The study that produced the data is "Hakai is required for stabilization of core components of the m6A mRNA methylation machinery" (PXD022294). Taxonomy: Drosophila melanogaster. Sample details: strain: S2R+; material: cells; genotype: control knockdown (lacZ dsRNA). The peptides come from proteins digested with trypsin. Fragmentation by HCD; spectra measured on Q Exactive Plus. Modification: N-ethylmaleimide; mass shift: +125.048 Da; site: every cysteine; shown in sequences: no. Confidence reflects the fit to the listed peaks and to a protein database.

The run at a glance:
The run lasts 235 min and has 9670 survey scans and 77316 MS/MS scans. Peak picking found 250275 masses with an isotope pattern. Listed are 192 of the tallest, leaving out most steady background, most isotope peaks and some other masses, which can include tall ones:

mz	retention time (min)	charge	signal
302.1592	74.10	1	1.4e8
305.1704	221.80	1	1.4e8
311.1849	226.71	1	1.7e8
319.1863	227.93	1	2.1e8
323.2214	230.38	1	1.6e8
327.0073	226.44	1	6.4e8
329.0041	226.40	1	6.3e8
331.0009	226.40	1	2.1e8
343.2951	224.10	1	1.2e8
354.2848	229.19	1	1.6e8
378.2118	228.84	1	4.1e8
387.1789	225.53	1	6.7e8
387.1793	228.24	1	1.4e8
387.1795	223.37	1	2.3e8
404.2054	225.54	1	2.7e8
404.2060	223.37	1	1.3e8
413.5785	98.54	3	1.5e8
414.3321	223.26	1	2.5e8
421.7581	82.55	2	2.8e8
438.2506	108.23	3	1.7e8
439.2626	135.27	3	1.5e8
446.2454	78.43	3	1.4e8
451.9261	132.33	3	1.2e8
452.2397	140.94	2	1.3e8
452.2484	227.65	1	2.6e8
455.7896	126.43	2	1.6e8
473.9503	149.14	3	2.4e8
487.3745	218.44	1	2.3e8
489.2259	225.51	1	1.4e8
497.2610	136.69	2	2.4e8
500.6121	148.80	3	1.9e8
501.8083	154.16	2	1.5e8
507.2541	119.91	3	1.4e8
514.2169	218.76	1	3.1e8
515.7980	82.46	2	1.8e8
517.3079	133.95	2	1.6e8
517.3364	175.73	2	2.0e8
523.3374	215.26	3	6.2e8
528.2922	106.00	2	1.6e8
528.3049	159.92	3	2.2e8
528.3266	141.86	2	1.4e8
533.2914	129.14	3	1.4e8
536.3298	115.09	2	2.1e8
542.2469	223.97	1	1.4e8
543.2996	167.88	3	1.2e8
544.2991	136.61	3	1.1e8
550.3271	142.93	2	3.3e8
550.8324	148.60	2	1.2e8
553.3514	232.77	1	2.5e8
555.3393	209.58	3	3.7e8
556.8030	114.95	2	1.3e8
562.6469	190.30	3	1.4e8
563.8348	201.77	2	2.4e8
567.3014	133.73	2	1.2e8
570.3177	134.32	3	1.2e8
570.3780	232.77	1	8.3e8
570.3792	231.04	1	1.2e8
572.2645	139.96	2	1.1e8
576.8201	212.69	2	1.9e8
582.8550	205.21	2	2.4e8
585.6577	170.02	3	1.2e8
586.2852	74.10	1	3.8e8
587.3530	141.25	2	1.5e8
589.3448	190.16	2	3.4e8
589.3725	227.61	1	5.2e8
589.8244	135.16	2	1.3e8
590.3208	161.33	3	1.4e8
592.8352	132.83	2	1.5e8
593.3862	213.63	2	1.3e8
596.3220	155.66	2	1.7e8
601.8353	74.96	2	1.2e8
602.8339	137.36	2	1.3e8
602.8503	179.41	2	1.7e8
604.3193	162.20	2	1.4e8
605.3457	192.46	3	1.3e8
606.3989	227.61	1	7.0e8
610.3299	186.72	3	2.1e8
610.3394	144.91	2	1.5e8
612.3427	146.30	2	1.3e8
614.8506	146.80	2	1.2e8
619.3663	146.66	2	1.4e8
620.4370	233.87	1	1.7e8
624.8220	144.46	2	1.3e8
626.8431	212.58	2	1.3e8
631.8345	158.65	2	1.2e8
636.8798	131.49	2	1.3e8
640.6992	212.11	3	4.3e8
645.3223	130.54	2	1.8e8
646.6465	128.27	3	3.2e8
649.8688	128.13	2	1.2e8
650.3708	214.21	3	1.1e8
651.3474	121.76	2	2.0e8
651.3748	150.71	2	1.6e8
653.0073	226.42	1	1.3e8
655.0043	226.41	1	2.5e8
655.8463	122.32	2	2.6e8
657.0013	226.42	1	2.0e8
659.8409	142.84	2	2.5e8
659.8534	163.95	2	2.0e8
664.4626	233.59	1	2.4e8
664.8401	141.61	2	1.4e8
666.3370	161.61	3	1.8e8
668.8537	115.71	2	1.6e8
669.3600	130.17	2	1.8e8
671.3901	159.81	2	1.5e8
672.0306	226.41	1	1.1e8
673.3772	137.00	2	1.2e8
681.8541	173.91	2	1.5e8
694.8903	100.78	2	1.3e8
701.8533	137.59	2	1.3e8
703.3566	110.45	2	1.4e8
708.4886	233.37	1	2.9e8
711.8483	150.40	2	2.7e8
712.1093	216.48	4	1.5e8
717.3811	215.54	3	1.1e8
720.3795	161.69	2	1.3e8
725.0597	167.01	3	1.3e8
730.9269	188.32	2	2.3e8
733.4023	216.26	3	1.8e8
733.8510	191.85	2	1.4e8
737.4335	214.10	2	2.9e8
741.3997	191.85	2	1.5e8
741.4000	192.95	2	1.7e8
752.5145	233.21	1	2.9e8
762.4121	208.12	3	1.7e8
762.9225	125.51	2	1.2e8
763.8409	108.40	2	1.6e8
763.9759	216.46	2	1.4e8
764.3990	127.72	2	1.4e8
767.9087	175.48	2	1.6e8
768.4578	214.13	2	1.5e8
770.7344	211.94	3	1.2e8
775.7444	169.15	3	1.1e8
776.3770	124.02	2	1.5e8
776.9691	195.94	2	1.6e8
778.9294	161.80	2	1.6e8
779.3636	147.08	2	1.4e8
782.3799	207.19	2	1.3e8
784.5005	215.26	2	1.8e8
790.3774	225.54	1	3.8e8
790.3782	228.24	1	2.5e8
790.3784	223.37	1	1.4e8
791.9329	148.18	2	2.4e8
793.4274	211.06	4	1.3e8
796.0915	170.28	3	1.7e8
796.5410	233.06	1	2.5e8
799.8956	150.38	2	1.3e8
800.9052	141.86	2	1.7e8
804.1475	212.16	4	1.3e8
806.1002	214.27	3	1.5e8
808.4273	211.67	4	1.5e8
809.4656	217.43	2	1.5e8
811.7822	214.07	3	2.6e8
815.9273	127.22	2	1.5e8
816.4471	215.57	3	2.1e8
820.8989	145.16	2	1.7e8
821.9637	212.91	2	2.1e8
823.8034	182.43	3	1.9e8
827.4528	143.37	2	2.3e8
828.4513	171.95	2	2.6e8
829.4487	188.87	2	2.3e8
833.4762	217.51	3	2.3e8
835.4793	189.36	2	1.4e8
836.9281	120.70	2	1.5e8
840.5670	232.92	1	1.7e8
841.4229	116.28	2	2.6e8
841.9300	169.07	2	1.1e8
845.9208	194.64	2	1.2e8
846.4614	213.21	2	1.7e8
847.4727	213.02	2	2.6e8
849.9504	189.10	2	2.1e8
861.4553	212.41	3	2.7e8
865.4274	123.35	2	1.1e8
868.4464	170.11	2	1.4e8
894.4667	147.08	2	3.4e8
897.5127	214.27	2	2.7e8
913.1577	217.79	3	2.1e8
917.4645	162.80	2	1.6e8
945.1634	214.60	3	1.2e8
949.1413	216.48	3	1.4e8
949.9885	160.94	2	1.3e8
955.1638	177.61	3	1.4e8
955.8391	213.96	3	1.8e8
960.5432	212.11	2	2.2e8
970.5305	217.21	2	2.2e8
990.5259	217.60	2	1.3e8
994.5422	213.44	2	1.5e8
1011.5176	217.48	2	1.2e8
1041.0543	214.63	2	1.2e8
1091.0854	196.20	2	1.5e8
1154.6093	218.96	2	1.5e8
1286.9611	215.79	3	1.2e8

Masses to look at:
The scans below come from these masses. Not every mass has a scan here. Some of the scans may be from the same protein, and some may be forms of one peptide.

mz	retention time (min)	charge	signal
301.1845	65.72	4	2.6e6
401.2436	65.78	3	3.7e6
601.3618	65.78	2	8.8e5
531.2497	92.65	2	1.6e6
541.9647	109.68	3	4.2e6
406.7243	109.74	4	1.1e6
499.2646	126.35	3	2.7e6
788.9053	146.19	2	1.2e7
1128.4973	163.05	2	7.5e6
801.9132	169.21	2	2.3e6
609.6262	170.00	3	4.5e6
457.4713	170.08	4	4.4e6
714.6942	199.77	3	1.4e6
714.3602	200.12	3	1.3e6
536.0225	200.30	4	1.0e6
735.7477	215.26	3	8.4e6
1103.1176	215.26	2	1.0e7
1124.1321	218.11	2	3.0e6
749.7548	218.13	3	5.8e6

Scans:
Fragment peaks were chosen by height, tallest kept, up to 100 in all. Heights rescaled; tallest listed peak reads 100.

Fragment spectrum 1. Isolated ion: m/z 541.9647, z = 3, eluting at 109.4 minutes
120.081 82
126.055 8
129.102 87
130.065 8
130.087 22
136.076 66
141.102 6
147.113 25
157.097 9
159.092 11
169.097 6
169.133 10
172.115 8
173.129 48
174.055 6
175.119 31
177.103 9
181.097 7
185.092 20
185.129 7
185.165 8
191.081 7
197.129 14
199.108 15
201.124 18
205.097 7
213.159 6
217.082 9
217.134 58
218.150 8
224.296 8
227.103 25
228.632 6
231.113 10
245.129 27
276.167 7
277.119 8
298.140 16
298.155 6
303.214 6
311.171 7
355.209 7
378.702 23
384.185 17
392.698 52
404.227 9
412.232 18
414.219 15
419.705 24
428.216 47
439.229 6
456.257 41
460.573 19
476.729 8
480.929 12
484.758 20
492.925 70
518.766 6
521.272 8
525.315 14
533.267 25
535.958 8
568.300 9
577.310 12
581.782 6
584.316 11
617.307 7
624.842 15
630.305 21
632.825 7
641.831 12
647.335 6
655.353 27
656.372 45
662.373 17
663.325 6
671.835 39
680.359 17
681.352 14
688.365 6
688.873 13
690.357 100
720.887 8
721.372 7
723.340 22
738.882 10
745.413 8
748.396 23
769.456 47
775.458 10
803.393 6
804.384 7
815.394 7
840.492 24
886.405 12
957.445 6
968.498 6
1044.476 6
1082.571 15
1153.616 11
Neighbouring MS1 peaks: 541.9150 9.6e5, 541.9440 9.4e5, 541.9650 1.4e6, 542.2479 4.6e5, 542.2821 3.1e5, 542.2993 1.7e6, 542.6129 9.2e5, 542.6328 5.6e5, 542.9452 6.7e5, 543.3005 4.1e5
Suggested sequence: KWFANHALLSPPSR (firm, 99%)
Protein: Probable ubiquitin carboxyl-terminal hydrolase FAF (faf, P55824)
Assignments:
175.119	y1
456.257	y4
228.632	y4^2
656.372	y6
769.456	y7
840.492	y8
655.353	y12^2
748.396	y13^2
647.335	b5
392.698	b6^2
428.216	b7^2
484.758	b8^2
439.229	y4-NH3
298.155	b2-NH3
630.305	b5-NH3
384.185	b6-NH3^2
419.705	b7-NH3^2
535.958	precursor-H2O^3
120.081	imm. F
159.092	imm. W
Likely also present: FPPEASGYLHIGHAK, 3+, precursor 541.95. Ions: y1 147.113, y2 218.150, b2 245.129, y3 355.209, y4 412.232, y5 525.315, y6 662.373, y7 775.458, y10 1082.571, y11 1153.616

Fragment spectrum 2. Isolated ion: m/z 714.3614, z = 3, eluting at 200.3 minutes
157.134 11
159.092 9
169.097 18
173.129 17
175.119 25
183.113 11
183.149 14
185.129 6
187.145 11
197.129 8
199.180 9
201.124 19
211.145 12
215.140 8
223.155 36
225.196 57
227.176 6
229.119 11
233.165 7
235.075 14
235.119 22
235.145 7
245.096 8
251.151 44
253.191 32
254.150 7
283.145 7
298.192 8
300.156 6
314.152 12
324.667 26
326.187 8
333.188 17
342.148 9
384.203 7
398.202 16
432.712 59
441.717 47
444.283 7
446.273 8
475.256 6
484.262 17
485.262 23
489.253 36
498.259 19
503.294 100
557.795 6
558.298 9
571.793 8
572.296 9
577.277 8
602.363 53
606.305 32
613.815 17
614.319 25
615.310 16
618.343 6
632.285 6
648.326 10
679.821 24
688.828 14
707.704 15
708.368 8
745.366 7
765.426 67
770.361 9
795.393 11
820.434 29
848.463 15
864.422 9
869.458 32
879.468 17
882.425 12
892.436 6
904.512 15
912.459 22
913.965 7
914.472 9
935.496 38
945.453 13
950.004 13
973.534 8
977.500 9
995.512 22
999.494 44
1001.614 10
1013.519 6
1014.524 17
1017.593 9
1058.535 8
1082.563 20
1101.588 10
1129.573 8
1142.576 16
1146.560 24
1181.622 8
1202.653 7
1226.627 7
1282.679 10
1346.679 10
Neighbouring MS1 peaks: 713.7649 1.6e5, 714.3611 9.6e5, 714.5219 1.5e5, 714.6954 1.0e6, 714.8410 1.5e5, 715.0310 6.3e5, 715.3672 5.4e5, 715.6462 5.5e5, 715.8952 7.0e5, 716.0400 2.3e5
Suggested sequence: HLPHYFSLFSM(+15.99)YVGLGTR (firm, 99%)
Protein: Probable ubiquitin carboxyl-terminal hydrolase FAF (faf, P55824)
Assignments:
175.119	y1
333.188	y3
446.273	y4
503.294	y5
602.363	y6
765.426	y7
912.459	y8
999.494	y9
1146.560	y10
1346.679	y12
251.151	b2
485.262	b4
648.326	b5
324.667	b5^2
795.393	b6
398.202	b6^2
882.425	b7
441.717	b7^2
995.512	b8
498.259	b8^2
1142.576	b9
571.793	b9^2
615.310	b10^2
688.828	b11^2
770.361	b12^2
848.463	y8-CH4SO
935.496	y9-CH4SO
1082.563	y10-CH4SO
1282.679	y12-CH4SO
864.422	b7-H2O
432.712	b7-H2O^2
977.500	b8-H2O
489.253	b8-H2O^2
606.305	b10-H2O^2
679.821	b11-H2O^2
223.155	a2
173.129	internal-SL-CO
183.113	internal-SL-H2O
183.149	internal-LP-CO
201.124	internal-SL
211.145	internal-LP
235.075	internal-SM(+15.99)
235.119	internal-PH
632.285	internal-PHYFS
745.366	internal-PHYFSL
572.296	b9^2 13C

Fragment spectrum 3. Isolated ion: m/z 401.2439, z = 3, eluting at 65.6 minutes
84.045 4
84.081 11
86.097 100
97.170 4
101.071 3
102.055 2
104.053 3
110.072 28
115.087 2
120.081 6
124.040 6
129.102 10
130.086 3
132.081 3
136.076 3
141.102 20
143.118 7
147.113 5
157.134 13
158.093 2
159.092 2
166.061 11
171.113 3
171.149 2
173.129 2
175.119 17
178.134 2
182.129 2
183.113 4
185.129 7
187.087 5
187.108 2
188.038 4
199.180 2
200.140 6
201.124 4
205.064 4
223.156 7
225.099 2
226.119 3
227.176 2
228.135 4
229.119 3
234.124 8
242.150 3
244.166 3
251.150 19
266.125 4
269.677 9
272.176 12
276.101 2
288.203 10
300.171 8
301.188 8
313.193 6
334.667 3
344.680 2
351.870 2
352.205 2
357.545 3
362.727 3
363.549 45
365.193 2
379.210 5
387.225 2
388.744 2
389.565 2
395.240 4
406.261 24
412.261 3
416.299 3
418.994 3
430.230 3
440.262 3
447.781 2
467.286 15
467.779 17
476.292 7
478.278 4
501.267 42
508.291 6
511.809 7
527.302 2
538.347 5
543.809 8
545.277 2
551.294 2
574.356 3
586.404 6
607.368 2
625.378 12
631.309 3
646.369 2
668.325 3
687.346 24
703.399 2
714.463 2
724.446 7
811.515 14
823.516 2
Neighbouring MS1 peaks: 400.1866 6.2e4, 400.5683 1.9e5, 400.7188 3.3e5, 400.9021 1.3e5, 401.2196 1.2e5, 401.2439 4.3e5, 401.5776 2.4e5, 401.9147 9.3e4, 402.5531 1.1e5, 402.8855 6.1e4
Suggested sequence: LHQVVSHLIR (firm, 99%)
Protein: Probable ubiquitin carboxyl-terminal hydrolase FAF (faf, P55824)
Assignments:
175.119	y1
288.203	y2
538.347	y4
269.677	y4^2
625.378	y5
313.193	y5^2
724.446	y6
362.727	y6^2
823.516	y7
412.261	y7^2
476.292	y8^2
363.549	y9^3
251.150	b2
379.210	b3
478.278	b4
158.093	y1-NH3
607.368	y5-H2O
467.286	y8-H2O^2
467.779	y8-NH3^2
646.369	b6-H2O
223.156	a2
395.240	precursor-H2O^3
365.193	internal-HQV
84.045	imm. Q-NH3
86.097	imm. L/I
101.071	imm. Q
110.072	imm. H

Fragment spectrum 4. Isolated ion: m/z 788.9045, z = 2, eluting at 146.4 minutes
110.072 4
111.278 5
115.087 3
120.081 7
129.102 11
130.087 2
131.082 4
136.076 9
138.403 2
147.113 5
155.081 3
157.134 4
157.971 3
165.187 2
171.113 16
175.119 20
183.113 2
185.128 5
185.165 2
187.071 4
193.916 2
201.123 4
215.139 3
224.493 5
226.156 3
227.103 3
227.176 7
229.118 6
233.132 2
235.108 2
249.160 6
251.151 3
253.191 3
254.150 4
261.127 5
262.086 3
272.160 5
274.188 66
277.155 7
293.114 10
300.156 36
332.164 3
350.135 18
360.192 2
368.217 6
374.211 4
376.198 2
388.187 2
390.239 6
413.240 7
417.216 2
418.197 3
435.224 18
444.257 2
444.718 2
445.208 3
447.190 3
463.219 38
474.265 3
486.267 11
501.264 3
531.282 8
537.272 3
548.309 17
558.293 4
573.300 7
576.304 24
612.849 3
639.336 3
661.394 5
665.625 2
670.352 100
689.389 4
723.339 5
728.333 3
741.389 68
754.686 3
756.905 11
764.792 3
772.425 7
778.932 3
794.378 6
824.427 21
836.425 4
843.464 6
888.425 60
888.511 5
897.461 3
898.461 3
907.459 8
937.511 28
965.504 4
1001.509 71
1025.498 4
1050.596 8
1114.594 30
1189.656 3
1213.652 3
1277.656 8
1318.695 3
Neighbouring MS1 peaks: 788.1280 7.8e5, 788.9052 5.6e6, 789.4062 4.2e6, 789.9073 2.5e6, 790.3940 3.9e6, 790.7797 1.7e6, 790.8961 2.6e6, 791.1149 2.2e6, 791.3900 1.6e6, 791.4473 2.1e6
Suggested sequence: LGEYILM(+15.99)APSPDVR (firm, 99%)
Protein: Probable ubiquitin carboxyl-terminal hydrolase FAF (faf, P55824)
Assignments:
175.119	y1
274.188	y2
486.267	y4
573.300	y5
670.352	y6
741.389	y7
888.425	y8
444.718	y8^2
1001.509	y9
501.264	y9^2
1114.594	y10
1277.656	y11
639.336	y11^2
171.113	b2
300.156	b3
463.219	b4
576.304	b5
689.389	b6
836.425	b7
907.459	b8
824.427	y8-CH4SO
937.511	y9-CH4SO
1050.596	y10-CH4SO
1213.652	y11-CH4SO
445.208	b4-H2O
558.293	b5-H2O
772.425	b7-CH4SO
843.464	b8-CH4SO
272.160	a3
435.224	a4
548.309	a5
661.394	a6
756.905	precursor-CH4SO^2
187.071	internal-GE
227.176	internal-IL
233.132	internal-LM(+15.99)-CO
249.160	internal-YI-CO
261.127	internal-LM(+15.99)
277.155	internal-YI
293.114	internal-EY
332.164	internal-LM(+15.99)A
350.135	internal-GEY
374.211	internal-ILM(+15.99)
390.239	internal-YIL
537.272	internal-YILM(+15.99)
136.076	imm. Y

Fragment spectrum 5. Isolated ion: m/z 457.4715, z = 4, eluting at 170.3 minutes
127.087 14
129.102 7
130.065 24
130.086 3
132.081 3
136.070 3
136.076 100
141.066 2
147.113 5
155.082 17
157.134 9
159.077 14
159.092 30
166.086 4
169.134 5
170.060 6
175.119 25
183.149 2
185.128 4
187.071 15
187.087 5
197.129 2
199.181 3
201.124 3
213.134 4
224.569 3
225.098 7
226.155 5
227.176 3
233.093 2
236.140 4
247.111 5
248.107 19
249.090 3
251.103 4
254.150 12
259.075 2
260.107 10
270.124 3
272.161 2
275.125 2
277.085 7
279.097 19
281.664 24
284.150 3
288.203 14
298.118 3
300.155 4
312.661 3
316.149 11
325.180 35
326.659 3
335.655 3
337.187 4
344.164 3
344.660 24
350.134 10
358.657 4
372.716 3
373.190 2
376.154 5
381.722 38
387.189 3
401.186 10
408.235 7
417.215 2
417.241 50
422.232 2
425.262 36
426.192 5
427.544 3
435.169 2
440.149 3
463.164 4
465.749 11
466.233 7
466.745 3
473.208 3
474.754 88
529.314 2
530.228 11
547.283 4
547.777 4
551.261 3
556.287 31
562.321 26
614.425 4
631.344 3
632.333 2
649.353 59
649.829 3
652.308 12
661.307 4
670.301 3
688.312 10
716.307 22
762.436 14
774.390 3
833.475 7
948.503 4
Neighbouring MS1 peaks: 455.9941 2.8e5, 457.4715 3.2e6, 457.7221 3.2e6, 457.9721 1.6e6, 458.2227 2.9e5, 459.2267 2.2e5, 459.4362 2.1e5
Suggested sequence: GPVM(+15.99)EWYDALSHHIR (firm, 99%)
Protein: Probable ubiquitin carboxyl-terminal hydrolase FAF (faf, P55824)
Assignments:
175.119	y1
288.203	y2
425.262	y3
213.134	y3^2
562.321	y4
281.664	y4^2
649.353	y5
325.180	y5^2
762.436	y6
381.722	y6^2
833.475	y7
417.241	y7^2
948.503	y8
474.754	y8^2
556.287	y9^2
155.082	b2
254.150	b3
401.186	b4
530.228	b5
716.307	b6
408.235	y3-NH3
631.344	y5-H2O
372.716	y6-H2O^2
465.749	y8-H2O^2
547.283	y9-H2O^2
547.777	y9-NH3^2
236.140	b3-H2O
337.187	b4-CH4SO
466.233	b5-CH4SO
652.308	b6-CH4SO
127.087	a2
226.155	a3
373.190	a4
688.312	a6
157.134	internal-AL-CO
159.077	internal-DA-CO
169.134	internal-PV-CO
185.128	internal-AL
187.071	internal-DA
197.129	internal-PV
201.124	internal-LS
225.098	internal-SH
247.111	internal-VM(+15.99)
249.090	internal-M(+15.99)E-CO
251.103	internal-YD-CO
259.075	internal-M(+15.99)E-H2O
272.161	internal-ALS
275.125	internal-HH
277.085	internal-M(+15.99)E
279.097	internal-YD
300.155	internal-DAL
344.164	internal-PVM(+15.99)
350.134	internal-YDA
376.154	internal-VM(+15.99)E
387.189	internal-DALS
463.164	internal-M(+15.99)EW
473.208	internal-PVM(+15.99)E
136.076	imm. Y
159.092	imm. W

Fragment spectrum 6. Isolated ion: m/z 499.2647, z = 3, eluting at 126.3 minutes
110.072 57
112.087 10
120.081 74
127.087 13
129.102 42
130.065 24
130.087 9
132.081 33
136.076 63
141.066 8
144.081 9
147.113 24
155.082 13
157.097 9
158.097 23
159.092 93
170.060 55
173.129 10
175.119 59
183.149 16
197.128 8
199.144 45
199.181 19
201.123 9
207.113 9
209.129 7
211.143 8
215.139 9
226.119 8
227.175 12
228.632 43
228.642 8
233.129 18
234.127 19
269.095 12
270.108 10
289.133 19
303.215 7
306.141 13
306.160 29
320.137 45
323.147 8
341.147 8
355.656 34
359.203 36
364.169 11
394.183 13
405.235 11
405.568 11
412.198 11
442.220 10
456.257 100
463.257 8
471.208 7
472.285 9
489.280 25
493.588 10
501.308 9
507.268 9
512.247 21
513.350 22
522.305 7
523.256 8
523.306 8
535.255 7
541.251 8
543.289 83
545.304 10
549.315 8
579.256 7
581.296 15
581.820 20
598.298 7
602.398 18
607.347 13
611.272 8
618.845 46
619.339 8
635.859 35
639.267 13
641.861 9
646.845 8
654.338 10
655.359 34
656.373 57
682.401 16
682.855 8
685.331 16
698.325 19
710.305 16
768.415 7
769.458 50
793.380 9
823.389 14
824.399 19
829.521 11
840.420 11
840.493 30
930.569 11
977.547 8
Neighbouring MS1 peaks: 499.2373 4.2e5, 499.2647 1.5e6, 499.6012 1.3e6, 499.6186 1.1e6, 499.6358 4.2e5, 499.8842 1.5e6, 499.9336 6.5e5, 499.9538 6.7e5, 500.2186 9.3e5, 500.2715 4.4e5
Against scan 1, this peptide measures about 128.10 Da lighter. Shared peaks include scan 1's y1, y4, y4^2, y6, y7, y8 and y12^2. Moved by the same mass, divided by the ion's charge: that scan's b7^2 to 364.169 (b6^2 here).
Suggested sequence: WFANHALLSPPSR (firm, 99%)
Protein: Probable ubiquitin carboxyl-terminal hydrolase FAF (faf, P55824)
Assignments:
175.119	y1
359.203	y3
456.257	y4
228.632	y4^2
543.289	y5
656.373	y6
769.458	y7
840.493	y8
977.547	y9
489.280	y9^2
581.820	y11^2
655.359	y12^2
364.169	b6^2
840.420	b7
646.845	y12-NH3^2
639.267	b5-NH3
320.137	b5-NH3^2
710.305	b6-NH3
355.656	b6-NH3^2
823.389	b7-NH3
412.198	b7-NH3^2
306.160	a2
493.588	precursor-NH3^3
173.129	internal-LS-CO
199.181	internal-LL-CO
201.123	internal-LS
227.175	internal-LL
323.147	internal-ANH
394.183	internal-ANHA
110.072	imm. H
112.087	imm. R-NH3
120.081	imm. F
159.092	imm. W

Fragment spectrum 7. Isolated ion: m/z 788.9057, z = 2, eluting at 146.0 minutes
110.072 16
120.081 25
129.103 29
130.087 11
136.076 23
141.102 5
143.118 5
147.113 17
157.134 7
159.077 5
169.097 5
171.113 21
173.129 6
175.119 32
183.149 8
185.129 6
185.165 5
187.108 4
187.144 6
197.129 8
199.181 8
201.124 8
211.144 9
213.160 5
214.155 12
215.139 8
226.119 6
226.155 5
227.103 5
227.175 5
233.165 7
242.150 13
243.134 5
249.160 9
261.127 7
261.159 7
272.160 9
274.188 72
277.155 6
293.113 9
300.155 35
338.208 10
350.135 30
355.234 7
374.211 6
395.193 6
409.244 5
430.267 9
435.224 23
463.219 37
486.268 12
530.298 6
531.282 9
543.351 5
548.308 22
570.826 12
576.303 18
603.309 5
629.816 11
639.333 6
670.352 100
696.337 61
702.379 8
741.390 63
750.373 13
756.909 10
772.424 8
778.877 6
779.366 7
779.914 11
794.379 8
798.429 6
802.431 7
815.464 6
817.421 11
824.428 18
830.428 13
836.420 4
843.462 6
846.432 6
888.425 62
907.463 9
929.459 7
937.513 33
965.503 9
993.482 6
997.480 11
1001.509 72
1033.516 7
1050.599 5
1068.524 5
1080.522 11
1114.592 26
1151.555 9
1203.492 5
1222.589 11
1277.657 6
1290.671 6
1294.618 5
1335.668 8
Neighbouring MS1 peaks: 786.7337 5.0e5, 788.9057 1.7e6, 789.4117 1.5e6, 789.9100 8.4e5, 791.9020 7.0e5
The same precursor as scan 4 and at about the same time. Shared peaks include that scan's y4, y6, y7, y8, y9, y10, y11 and y11^2.
Suggested sequence: LGEYILM(+15.99)APSPDVR (firm, 99%)
Protein: Probable ubiquitin carboxyl-terminal hydrolase FAF (faf, P55824)
Assignments:
175.119	y1
274.188	y2
486.268	y4
670.352	y6
741.390	y7
888.425	y8
1001.509	y9
1114.592	y10
1277.657	y11
639.333	y11^2
171.113	b2
300.155	b3
463.219	b4
576.303	b5
836.420	b7
907.463	b8
824.428	y8-CH4SO
937.513	y9-CH4SO
1050.599	y10-CH4SO
772.424	b7-CH4SO
843.462	b8-CH4SO
143.118	a2
272.160	a3
435.224	a4
548.308	a5
756.909	precursor-CH4SO^2
141.102	internal-AP-CO
169.097	internal-AP
199.181	internal-IL-CO
227.175	internal-IL
249.160	internal-YI-CO
261.127	internal-LM(+15.99)
277.155	internal-YI
293.113	internal-EY
350.135	internal-GEY
374.211	internal-ILM(+15.99)
136.076	imm. Y

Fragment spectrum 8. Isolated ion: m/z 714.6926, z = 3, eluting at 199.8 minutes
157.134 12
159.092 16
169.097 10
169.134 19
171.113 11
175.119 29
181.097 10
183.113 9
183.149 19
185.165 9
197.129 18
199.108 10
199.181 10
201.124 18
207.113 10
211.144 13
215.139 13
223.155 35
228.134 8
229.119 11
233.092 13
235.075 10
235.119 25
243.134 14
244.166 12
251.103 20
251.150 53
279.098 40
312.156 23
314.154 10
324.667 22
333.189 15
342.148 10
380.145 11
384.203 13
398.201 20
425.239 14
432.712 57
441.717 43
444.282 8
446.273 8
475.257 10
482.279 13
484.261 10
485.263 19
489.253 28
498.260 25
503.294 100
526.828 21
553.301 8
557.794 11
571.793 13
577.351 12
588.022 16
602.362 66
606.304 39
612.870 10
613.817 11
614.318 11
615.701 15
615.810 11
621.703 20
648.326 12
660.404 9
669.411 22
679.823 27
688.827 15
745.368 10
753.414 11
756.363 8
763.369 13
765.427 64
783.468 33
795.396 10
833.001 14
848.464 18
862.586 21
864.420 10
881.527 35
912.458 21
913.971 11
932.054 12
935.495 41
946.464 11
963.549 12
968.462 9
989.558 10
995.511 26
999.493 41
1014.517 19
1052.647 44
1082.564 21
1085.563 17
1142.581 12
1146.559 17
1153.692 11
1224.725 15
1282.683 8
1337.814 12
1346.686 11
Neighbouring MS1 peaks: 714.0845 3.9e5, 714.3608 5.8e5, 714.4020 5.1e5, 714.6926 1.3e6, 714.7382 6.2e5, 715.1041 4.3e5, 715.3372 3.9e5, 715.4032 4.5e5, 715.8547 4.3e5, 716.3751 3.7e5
Suggested sequence: HLPHYFSLFSM(+15.99)YVGLGTR picked at isotope +1 (firm, 99%)
Protein: Probable ubiquitin carboxyl-terminal hydrolase FAF (faf, P55824)
Assignments:
175.119	y1
333.189	y3
446.273	y4
503.294	y5
602.362	y6
765.427	y7
912.458	y8
999.493	y9
1146.559	y10
1346.686	y12
251.150	b2
485.263	b4
243.134	b4^2
648.326	b5
324.667	b5^2
795.396	b6
398.201	b6^2
441.717	b7^2
995.511	b8
498.260	b8^2
1142.581	b9
571.793	b9^2
688.827	b11^2
848.464	y8-CH4SO
935.495	y9-CH4SO
1082.564	y10-CH4SO
1282.683	y12-CH4SO
864.420	b7-H2O
432.712	b7-H2O^2
489.253	b8-H2O^2
606.304	b10-H2O^2
679.823	b11-H2O^2
223.155	a2
171.113	internal-GL
183.113	internal-SL-H2O
183.149	internal-LP-CO
201.124	internal-SL
211.144	internal-LP
228.134	internal-GLG
235.075	internal-SM(+15.99)
235.119	internal-PH
745.368	internal-PHYFSL

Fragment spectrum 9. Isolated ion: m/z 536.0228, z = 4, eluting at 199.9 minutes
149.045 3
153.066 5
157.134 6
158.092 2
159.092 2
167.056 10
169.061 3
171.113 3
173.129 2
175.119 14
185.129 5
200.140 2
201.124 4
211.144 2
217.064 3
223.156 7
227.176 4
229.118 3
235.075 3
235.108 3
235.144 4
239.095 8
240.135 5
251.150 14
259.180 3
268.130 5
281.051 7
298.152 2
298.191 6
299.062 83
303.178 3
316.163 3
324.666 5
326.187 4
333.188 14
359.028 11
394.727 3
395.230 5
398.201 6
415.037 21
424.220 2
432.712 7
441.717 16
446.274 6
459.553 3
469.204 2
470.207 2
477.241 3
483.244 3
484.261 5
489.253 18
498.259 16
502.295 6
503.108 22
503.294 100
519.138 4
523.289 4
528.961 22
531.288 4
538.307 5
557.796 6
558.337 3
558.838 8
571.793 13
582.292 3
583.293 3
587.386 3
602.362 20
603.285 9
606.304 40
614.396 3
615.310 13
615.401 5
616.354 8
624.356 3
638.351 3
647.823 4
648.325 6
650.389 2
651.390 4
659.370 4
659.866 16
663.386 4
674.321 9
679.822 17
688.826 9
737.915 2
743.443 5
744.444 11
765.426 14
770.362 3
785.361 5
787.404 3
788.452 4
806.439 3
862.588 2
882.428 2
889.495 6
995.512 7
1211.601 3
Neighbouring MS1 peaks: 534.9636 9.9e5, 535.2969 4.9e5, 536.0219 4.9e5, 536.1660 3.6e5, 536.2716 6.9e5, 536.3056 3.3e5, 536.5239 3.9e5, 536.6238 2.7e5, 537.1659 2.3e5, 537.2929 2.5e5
Same neutral mass as scan 2, in a different charge state and at about the same time. Recurring here: scan 2's b11^2, b12^2, y1, y3, y4, y5, y6 and y7.
Suggested sequence: HLPHYFSLFSM(+15.99)YVGLGTR (firm, 99%)
Protein: Probable ubiquitin carboxyl-terminal hydrolase FAF (faf, P55824)
Assignments:
175.119	y1
333.188	y3
446.274	y4
503.294	y5
602.362	y6
765.426	y7
251.150	b2
648.325	b5
324.666	b5^2
398.201	b6^2
882.428	b7
441.717	b7^2
995.512	b8
498.259	b8^2
571.793	b9^2
615.310	b10^2
688.826	b11^2
459.553	b11^3
770.362	b12^2
158.092	y1-NH3
316.163	y3-NH3
432.712	b7-H2O^2
489.253	b8-H2O^2
1211.601	b10-H2O
606.304	b10-H2O^2
679.822	b11-H2O^2
223.156	a2
171.113	internal-GL
173.129	internal-SL-CO
201.124	internal-SL
211.144	internal-LP
217.064	internal-SM(+15.99)-H2O
235.075	internal-SM(+15.99)
235.108	internal-FS

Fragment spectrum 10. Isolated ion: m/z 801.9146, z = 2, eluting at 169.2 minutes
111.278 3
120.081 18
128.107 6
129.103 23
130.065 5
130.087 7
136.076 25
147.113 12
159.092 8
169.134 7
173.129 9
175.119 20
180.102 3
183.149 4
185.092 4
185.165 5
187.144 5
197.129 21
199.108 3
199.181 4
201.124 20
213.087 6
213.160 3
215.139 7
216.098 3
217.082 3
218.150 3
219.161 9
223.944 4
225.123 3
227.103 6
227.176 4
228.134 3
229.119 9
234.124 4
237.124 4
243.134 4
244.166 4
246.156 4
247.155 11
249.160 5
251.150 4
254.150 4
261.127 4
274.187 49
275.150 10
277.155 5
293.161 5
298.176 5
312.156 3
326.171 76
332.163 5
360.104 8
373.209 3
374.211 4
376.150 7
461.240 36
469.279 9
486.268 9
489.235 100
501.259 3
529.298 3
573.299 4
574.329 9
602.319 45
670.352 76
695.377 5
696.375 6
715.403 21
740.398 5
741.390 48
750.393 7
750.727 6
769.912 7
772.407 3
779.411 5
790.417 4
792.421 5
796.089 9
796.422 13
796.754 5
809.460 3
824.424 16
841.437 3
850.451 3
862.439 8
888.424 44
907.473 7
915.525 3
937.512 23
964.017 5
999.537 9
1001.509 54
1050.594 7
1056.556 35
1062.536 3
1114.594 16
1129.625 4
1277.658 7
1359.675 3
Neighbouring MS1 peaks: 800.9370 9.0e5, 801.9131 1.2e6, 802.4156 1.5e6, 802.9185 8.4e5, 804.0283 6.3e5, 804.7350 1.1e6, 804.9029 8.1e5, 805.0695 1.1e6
Against scan 7, this peptide measures about 26.02 Da heavier. The peaks in common include scan 7's y2, y4, y6, y7, y8, y9, y10 and y11. Shifted by that mass: that scan's b2 to 197.129, b3 to 326.171, b4 to 489.235, b5 to 602.319, b7 to 862.439.
Suggested sequence: (+26.02)-LGEYILM(+15.99)APSPDVR (good, 90%)
Protein: Probable ubiquitin carboxyl-terminal hydrolase FAF (faf, P55824)
Assignments:
175.119	y1
274.187	y2
486.268	y4
573.299	y5
670.352	y6
741.390	y7
888.424	y8
1001.509	y9
501.259	y9^2
1114.594	y10
1277.658	y11
197.129	b2
326.171	b3
489.235	b4
602.319	b5
715.403	b6
862.439	b7
824.424	y8-CH4SO
937.512	y9-CH4SO
1050.594	y10-CH4SO
169.134	a2
298.176	a3
461.240	a4
769.912	precursor-CH4SO^2
185.092	internal-PS
199.181	internal-IL-CO
213.087	internal-PD
227.176	internal-IL
249.160	internal-YI-CO
261.127	internal-LM(+15.99)
277.155	internal-YI
312.156	internal-PDV
332.163	internal-LM(+15.99)A
374.211	internal-ILM(+15.99)
136.076	imm. Y

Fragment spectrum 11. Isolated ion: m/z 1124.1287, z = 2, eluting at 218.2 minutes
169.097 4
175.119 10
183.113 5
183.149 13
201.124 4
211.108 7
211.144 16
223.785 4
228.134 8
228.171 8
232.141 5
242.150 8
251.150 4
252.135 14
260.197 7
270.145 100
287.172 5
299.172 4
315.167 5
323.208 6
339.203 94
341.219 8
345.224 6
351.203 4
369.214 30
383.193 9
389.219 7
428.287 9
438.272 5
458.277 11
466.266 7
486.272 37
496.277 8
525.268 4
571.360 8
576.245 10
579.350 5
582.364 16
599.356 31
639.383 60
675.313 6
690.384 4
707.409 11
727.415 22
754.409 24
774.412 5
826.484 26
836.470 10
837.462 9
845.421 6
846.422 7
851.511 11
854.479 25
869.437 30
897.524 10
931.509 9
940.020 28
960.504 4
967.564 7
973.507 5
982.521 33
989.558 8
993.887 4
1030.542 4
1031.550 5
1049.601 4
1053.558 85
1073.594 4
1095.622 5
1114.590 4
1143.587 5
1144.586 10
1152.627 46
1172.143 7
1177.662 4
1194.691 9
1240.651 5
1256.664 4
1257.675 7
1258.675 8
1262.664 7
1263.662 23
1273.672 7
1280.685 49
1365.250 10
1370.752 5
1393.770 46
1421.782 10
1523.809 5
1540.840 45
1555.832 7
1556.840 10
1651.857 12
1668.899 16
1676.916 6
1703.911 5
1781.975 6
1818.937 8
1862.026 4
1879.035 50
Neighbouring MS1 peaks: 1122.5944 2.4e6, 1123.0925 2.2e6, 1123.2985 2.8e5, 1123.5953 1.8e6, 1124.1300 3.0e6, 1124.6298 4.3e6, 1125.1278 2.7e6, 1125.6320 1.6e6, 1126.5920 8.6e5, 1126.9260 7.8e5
Suggested sequence: none found

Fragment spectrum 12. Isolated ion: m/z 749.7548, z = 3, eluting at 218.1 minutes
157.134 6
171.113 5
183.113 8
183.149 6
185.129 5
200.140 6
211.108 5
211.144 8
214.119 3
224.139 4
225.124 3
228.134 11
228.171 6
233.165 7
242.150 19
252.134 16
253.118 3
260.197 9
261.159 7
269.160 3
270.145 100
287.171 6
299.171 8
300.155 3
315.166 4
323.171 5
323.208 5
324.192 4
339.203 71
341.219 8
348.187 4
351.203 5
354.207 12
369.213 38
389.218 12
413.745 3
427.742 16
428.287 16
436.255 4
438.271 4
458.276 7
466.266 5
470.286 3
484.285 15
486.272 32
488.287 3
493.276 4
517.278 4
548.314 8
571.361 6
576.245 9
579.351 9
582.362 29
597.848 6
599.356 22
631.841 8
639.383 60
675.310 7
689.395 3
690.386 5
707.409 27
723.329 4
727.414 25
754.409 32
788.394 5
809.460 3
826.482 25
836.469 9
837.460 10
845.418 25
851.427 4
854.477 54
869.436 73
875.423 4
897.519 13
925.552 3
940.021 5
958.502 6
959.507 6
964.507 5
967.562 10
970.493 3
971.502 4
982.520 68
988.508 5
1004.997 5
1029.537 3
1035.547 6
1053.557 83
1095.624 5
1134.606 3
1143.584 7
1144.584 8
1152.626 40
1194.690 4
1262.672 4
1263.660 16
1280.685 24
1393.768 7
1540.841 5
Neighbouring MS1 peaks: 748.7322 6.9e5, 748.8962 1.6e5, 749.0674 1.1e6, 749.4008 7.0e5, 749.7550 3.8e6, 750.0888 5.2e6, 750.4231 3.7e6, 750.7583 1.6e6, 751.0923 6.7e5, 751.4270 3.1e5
Suggested sequence: unidentified

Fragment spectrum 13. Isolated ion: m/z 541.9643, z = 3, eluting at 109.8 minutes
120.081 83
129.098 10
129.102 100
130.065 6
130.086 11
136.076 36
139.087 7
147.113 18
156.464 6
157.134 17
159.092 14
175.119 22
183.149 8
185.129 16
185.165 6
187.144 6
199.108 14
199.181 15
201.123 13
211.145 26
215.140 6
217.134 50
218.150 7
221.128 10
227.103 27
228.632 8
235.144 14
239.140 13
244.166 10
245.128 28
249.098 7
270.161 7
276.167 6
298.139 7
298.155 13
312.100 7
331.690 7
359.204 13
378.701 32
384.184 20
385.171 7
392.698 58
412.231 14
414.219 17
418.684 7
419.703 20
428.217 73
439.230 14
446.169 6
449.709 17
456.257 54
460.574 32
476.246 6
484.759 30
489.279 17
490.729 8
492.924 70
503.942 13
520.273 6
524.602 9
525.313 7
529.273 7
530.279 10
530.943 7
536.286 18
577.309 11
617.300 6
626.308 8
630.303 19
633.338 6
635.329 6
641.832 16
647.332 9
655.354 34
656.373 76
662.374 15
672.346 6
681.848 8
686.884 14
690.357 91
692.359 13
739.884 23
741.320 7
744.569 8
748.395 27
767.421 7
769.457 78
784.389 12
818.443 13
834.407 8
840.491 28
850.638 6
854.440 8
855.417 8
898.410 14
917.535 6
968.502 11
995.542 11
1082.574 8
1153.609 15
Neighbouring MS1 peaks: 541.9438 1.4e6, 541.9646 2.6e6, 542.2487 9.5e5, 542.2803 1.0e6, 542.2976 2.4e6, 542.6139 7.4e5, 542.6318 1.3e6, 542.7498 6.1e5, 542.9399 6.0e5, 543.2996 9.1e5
The same precursor as scan 1 and at about the same time. The peaks in common include scan 1's y1, y4, y4^2, y6, y7, y8, y12^2 and y13^2.
Suggested sequence: KWFANHALLSPPSR (firm, 99%)
Protein: Probable ubiquitin carboxyl-terminal hydrolase FAF (faf, P55824)
Assignments:
175.119	y1
359.204	y3
456.257	y4
228.632	y4^2
656.373	y6
769.457	y7
840.491	y8
489.279	y9^2
655.354	y12^2
748.395	y13^2
647.332	b5
784.389	b6
392.698	b6^2
428.217	b7^2
968.502	b8
484.759	b8^2
633.338	b11^2
439.230	y4-NH3
739.884	y13-NH3^2
298.155	b2-NH3
630.303	b5-NH3
384.184	b6-NH3^2
419.703	b7-NH3^2
476.246	b8-NH3^2
536.286	precursor-NH3^3
157.134	internal-AL-CO
185.129	internal-AL
201.123	internal-LS
120.081	imm. F
159.092	imm. W

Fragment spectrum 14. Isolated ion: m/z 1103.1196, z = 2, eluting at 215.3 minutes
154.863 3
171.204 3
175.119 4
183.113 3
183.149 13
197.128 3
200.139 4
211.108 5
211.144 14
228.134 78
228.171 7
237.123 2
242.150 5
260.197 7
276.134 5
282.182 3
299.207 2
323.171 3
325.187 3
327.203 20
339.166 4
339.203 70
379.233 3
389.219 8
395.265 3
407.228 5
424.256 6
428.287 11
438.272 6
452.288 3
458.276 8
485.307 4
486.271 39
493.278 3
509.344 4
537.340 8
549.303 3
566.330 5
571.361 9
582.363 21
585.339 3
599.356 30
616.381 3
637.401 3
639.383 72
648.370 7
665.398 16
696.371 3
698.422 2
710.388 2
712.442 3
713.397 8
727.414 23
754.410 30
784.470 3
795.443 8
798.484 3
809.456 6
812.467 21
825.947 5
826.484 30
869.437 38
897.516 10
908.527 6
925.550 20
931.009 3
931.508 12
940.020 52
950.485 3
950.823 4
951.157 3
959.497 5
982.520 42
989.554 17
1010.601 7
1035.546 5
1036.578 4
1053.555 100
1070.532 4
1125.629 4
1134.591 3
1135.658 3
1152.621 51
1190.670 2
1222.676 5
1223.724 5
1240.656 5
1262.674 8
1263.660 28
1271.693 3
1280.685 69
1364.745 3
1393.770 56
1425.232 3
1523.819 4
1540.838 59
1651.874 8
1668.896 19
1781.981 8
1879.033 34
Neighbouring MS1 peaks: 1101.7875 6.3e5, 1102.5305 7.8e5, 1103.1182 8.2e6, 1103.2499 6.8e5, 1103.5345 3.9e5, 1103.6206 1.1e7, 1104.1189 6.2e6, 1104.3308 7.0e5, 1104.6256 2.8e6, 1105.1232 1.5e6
Suggested sequence: LNVPLQFIQVALDDGPGPAIK (firm, 99%)
Protein: Probable ubiquitin carboxyl-terminal hydrolase FAF (faf, P55824)
Assignments:
260.197	y2
428.287	y4
485.307	y5
582.363	y6
639.383	y7
754.410	y8
869.437	y9
982.520	y10
1053.555	y11
1152.621	y12
1280.685	y13
1393.770	y14
1540.838	y15
1668.896	y16
1781.981	y17
1879.033	y18
940.020	y18^2
989.554	y19^2
228.134	b2
327.203	b3
424.256	b4
537.340	b5
665.398	b6
812.467	b7
925.550	b8
1223.724	b11
1035.546	y11-H2O
1262.674	y13-H2O
1263.660	y13-NH3
1523.819	y15-NH3
1651.874	y16-NH3
825.947	y16-H2O^2
931.009	y18-H2O^2
931.508	y18-NH3^2
211.108	b2-NH3
407.228	b4-NH3
648.370	b6-NH3
795.443	b7-NH3
908.527	b8-NH3
1036.578	b9-NH3
1135.658	b10-NH3
200.139	a2
299.207	a3
509.344	a5
637.401	a6
784.470	a7
183.149	internal-PL-CO
197.128	internal-VP
211.144	internal-PL
242.150	internal-LQ
276.134	internal-QF
282.182	internal-PAI
323.171	internal-PGPA
339.203	internal-PLQ
389.219	internal-LQF
438.272	internal-VPLQ
486.271	internal-PLQF
599.356	internal-PLQFI
727.414	internal-PLQFIQ

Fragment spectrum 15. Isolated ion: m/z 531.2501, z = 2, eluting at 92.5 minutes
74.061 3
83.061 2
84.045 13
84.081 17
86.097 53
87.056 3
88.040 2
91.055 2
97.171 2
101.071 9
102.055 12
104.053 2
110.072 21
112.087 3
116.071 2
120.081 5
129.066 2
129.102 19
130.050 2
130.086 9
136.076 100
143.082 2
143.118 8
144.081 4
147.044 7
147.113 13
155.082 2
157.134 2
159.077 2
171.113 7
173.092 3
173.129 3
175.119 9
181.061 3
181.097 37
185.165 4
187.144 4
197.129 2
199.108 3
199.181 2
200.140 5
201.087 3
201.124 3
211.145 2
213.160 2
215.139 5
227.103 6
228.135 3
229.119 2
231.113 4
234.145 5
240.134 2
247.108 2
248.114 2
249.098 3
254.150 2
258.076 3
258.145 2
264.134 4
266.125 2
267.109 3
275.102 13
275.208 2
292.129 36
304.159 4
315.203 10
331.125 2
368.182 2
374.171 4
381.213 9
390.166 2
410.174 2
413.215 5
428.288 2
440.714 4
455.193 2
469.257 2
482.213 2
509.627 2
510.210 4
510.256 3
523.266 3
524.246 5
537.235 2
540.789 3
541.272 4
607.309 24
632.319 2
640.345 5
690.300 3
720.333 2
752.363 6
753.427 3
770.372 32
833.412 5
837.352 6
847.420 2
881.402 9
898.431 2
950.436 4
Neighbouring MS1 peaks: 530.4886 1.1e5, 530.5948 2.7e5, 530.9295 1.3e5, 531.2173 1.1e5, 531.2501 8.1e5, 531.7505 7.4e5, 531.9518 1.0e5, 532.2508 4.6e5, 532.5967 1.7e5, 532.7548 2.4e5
Suggested sequence: YQYPEFSK (firm, 99%)
Protein: Probable ubiquitin carboxyl-terminal hydrolase FAF (faf, P55824)
Assignments:
147.113	y1
234.145	y2
381.213	y3
510.256	y4
607.309	y5
304.159	y5^2
770.372	y6
898.431	y7
292.129	b2
455.193	b3
129.102	y1-H2O
130.086	y1-NH3
752.363	y6-H2O
881.402	y7-NH3
440.714	y7-H2O^2
275.102	b2-NH3
264.134	a2
199.108	internal-PE-CO
227.103	internal-PE
374.171	internal-PEF
390.166	internal-YPE
537.235	internal-YPEF
84.045	imm. E-H2O
84.081	imm. K-NH3
101.071	imm. Q
102.055	imm. E
120.081	imm. F
136.076	imm. Y

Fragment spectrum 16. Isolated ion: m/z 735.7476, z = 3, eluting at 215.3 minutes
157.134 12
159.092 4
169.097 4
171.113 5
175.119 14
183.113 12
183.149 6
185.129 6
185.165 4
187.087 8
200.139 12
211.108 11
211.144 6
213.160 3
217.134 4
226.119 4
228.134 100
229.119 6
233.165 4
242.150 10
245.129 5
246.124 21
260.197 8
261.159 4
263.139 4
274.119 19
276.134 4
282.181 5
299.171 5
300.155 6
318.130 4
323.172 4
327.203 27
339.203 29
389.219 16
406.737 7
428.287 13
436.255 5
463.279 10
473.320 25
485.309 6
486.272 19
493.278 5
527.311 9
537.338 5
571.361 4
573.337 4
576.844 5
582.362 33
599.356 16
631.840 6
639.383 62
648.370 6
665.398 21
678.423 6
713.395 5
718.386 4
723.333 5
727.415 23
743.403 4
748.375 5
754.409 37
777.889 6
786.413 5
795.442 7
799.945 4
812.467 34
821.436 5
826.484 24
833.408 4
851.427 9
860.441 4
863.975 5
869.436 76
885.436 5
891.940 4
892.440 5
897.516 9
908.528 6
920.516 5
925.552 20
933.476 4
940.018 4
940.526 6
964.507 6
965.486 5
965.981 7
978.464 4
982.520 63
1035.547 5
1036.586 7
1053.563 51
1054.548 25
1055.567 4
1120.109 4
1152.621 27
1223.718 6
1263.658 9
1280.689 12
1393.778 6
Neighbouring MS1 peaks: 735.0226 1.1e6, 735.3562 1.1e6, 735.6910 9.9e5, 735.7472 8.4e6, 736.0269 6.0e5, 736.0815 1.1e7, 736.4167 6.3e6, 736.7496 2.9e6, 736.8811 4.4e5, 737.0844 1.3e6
The same neutral mass as scan 14, at another charge and at about the same time. The peaks in common include scan 14's y8, y9, y10, y11, y12, y13, y14 and y18^2.
Suggested sequence: LNVPLQFIQVALDDGPGPAIK (firm, 99%)
Protein: Probable ubiquitin carboxyl-terminal hydrolase FAF (faf, P55824)
Assignments:
260.197	y2
428.287	y4
485.309	y5
582.362	y6
639.383	y7
754.409	y8
869.436	y9
982.520	y10
1053.563	y11
1152.621	y12
1280.689	y13
1393.778	y14
940.018	y18^2
228.134	b2
327.203	b3
537.338	b5
665.398	b6
812.467	b7
925.552	b8
1223.718	b11
851.427	y9-H2O
964.507	y10-H2O
965.486	y10-NH3
1035.547	y11-H2O
1263.658	y13-NH3
631.840	y13-H2O^2
211.108	b2-NH3
648.370	b6-NH3
795.442	b7-NH3
908.528	b8-NH3
1036.586	b9-NH3
200.139	a2
157.134	internal-AL-CO
169.097	internal-PA
171.113	internal-VA
183.149	internal-PL-CO
185.129	internal-AL
211.144	internal-PL
226.119	internal-GPA
229.119	internal-LD
233.165	internal-FI-CO
242.150	internal-LQ
261.159	internal-FI
276.134	internal-QF
282.181	internal-PAI
299.171	internal-QVA
300.155	internal-ALD
323.172	internal-PGPA
339.203	internal-PLQ
389.219	internal-LQF
436.255	internal-PGPAI
486.272	internal-PLQF
599.356	internal-PLQFI
727.415	internal-PLQFIQ
940.526	y18^2 13C

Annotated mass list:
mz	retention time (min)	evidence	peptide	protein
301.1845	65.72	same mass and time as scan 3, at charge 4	LHQVVSHLIR	faf
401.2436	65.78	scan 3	LHQVVSHLIR	faf
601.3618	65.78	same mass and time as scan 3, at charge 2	LHQVVSHLIR	faf
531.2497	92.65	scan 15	YQYPEFSK	faf
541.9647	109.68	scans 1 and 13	KWFANHALLSPPSR	faf
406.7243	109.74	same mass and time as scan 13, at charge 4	KWFANHALLSPPSR	faf
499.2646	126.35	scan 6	WFANHALLSPPSR	faf
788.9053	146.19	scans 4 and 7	LGEYILM(+15.99)APSPDVR	faf
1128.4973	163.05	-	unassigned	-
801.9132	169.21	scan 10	(+26.02)-LGEYILM(+15.99)APSPDVR	faf
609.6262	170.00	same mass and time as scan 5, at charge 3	GPVM(+15.99)EWYDALSHHIR	faf
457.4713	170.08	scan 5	GPVM(+15.99)EWYDALSHHIR	faf
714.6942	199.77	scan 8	HLPHYFSLFSM(+15.99)YVGLGTR picked at isotope +1	faf
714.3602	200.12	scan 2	HLPHYFSLFSM(+15.99)YVGLGTR	faf
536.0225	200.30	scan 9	HLPHYFSLFSM(+15.99)YVGLGTR	faf
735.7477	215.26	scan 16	LNVPLQFIQVALDDGPGPAIK	faf
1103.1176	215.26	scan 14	LNVPLQFIQVALDDGPGPAIK	faf
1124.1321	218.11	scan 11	unassigned	-
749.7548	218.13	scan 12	unassigned	-

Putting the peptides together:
- Scans 1, 2, 3, 4, 5, 6, 7, 8, 9, 10, 13, 14, 15 and 16: 8 peptides of Probable ubiquitin carboxyl-terminal hydrolase FAF (faf, P55824). These scans cover residues 2166-2180, 2187-2214, 2264-2281 and 2289-2327 of its 2778 residues.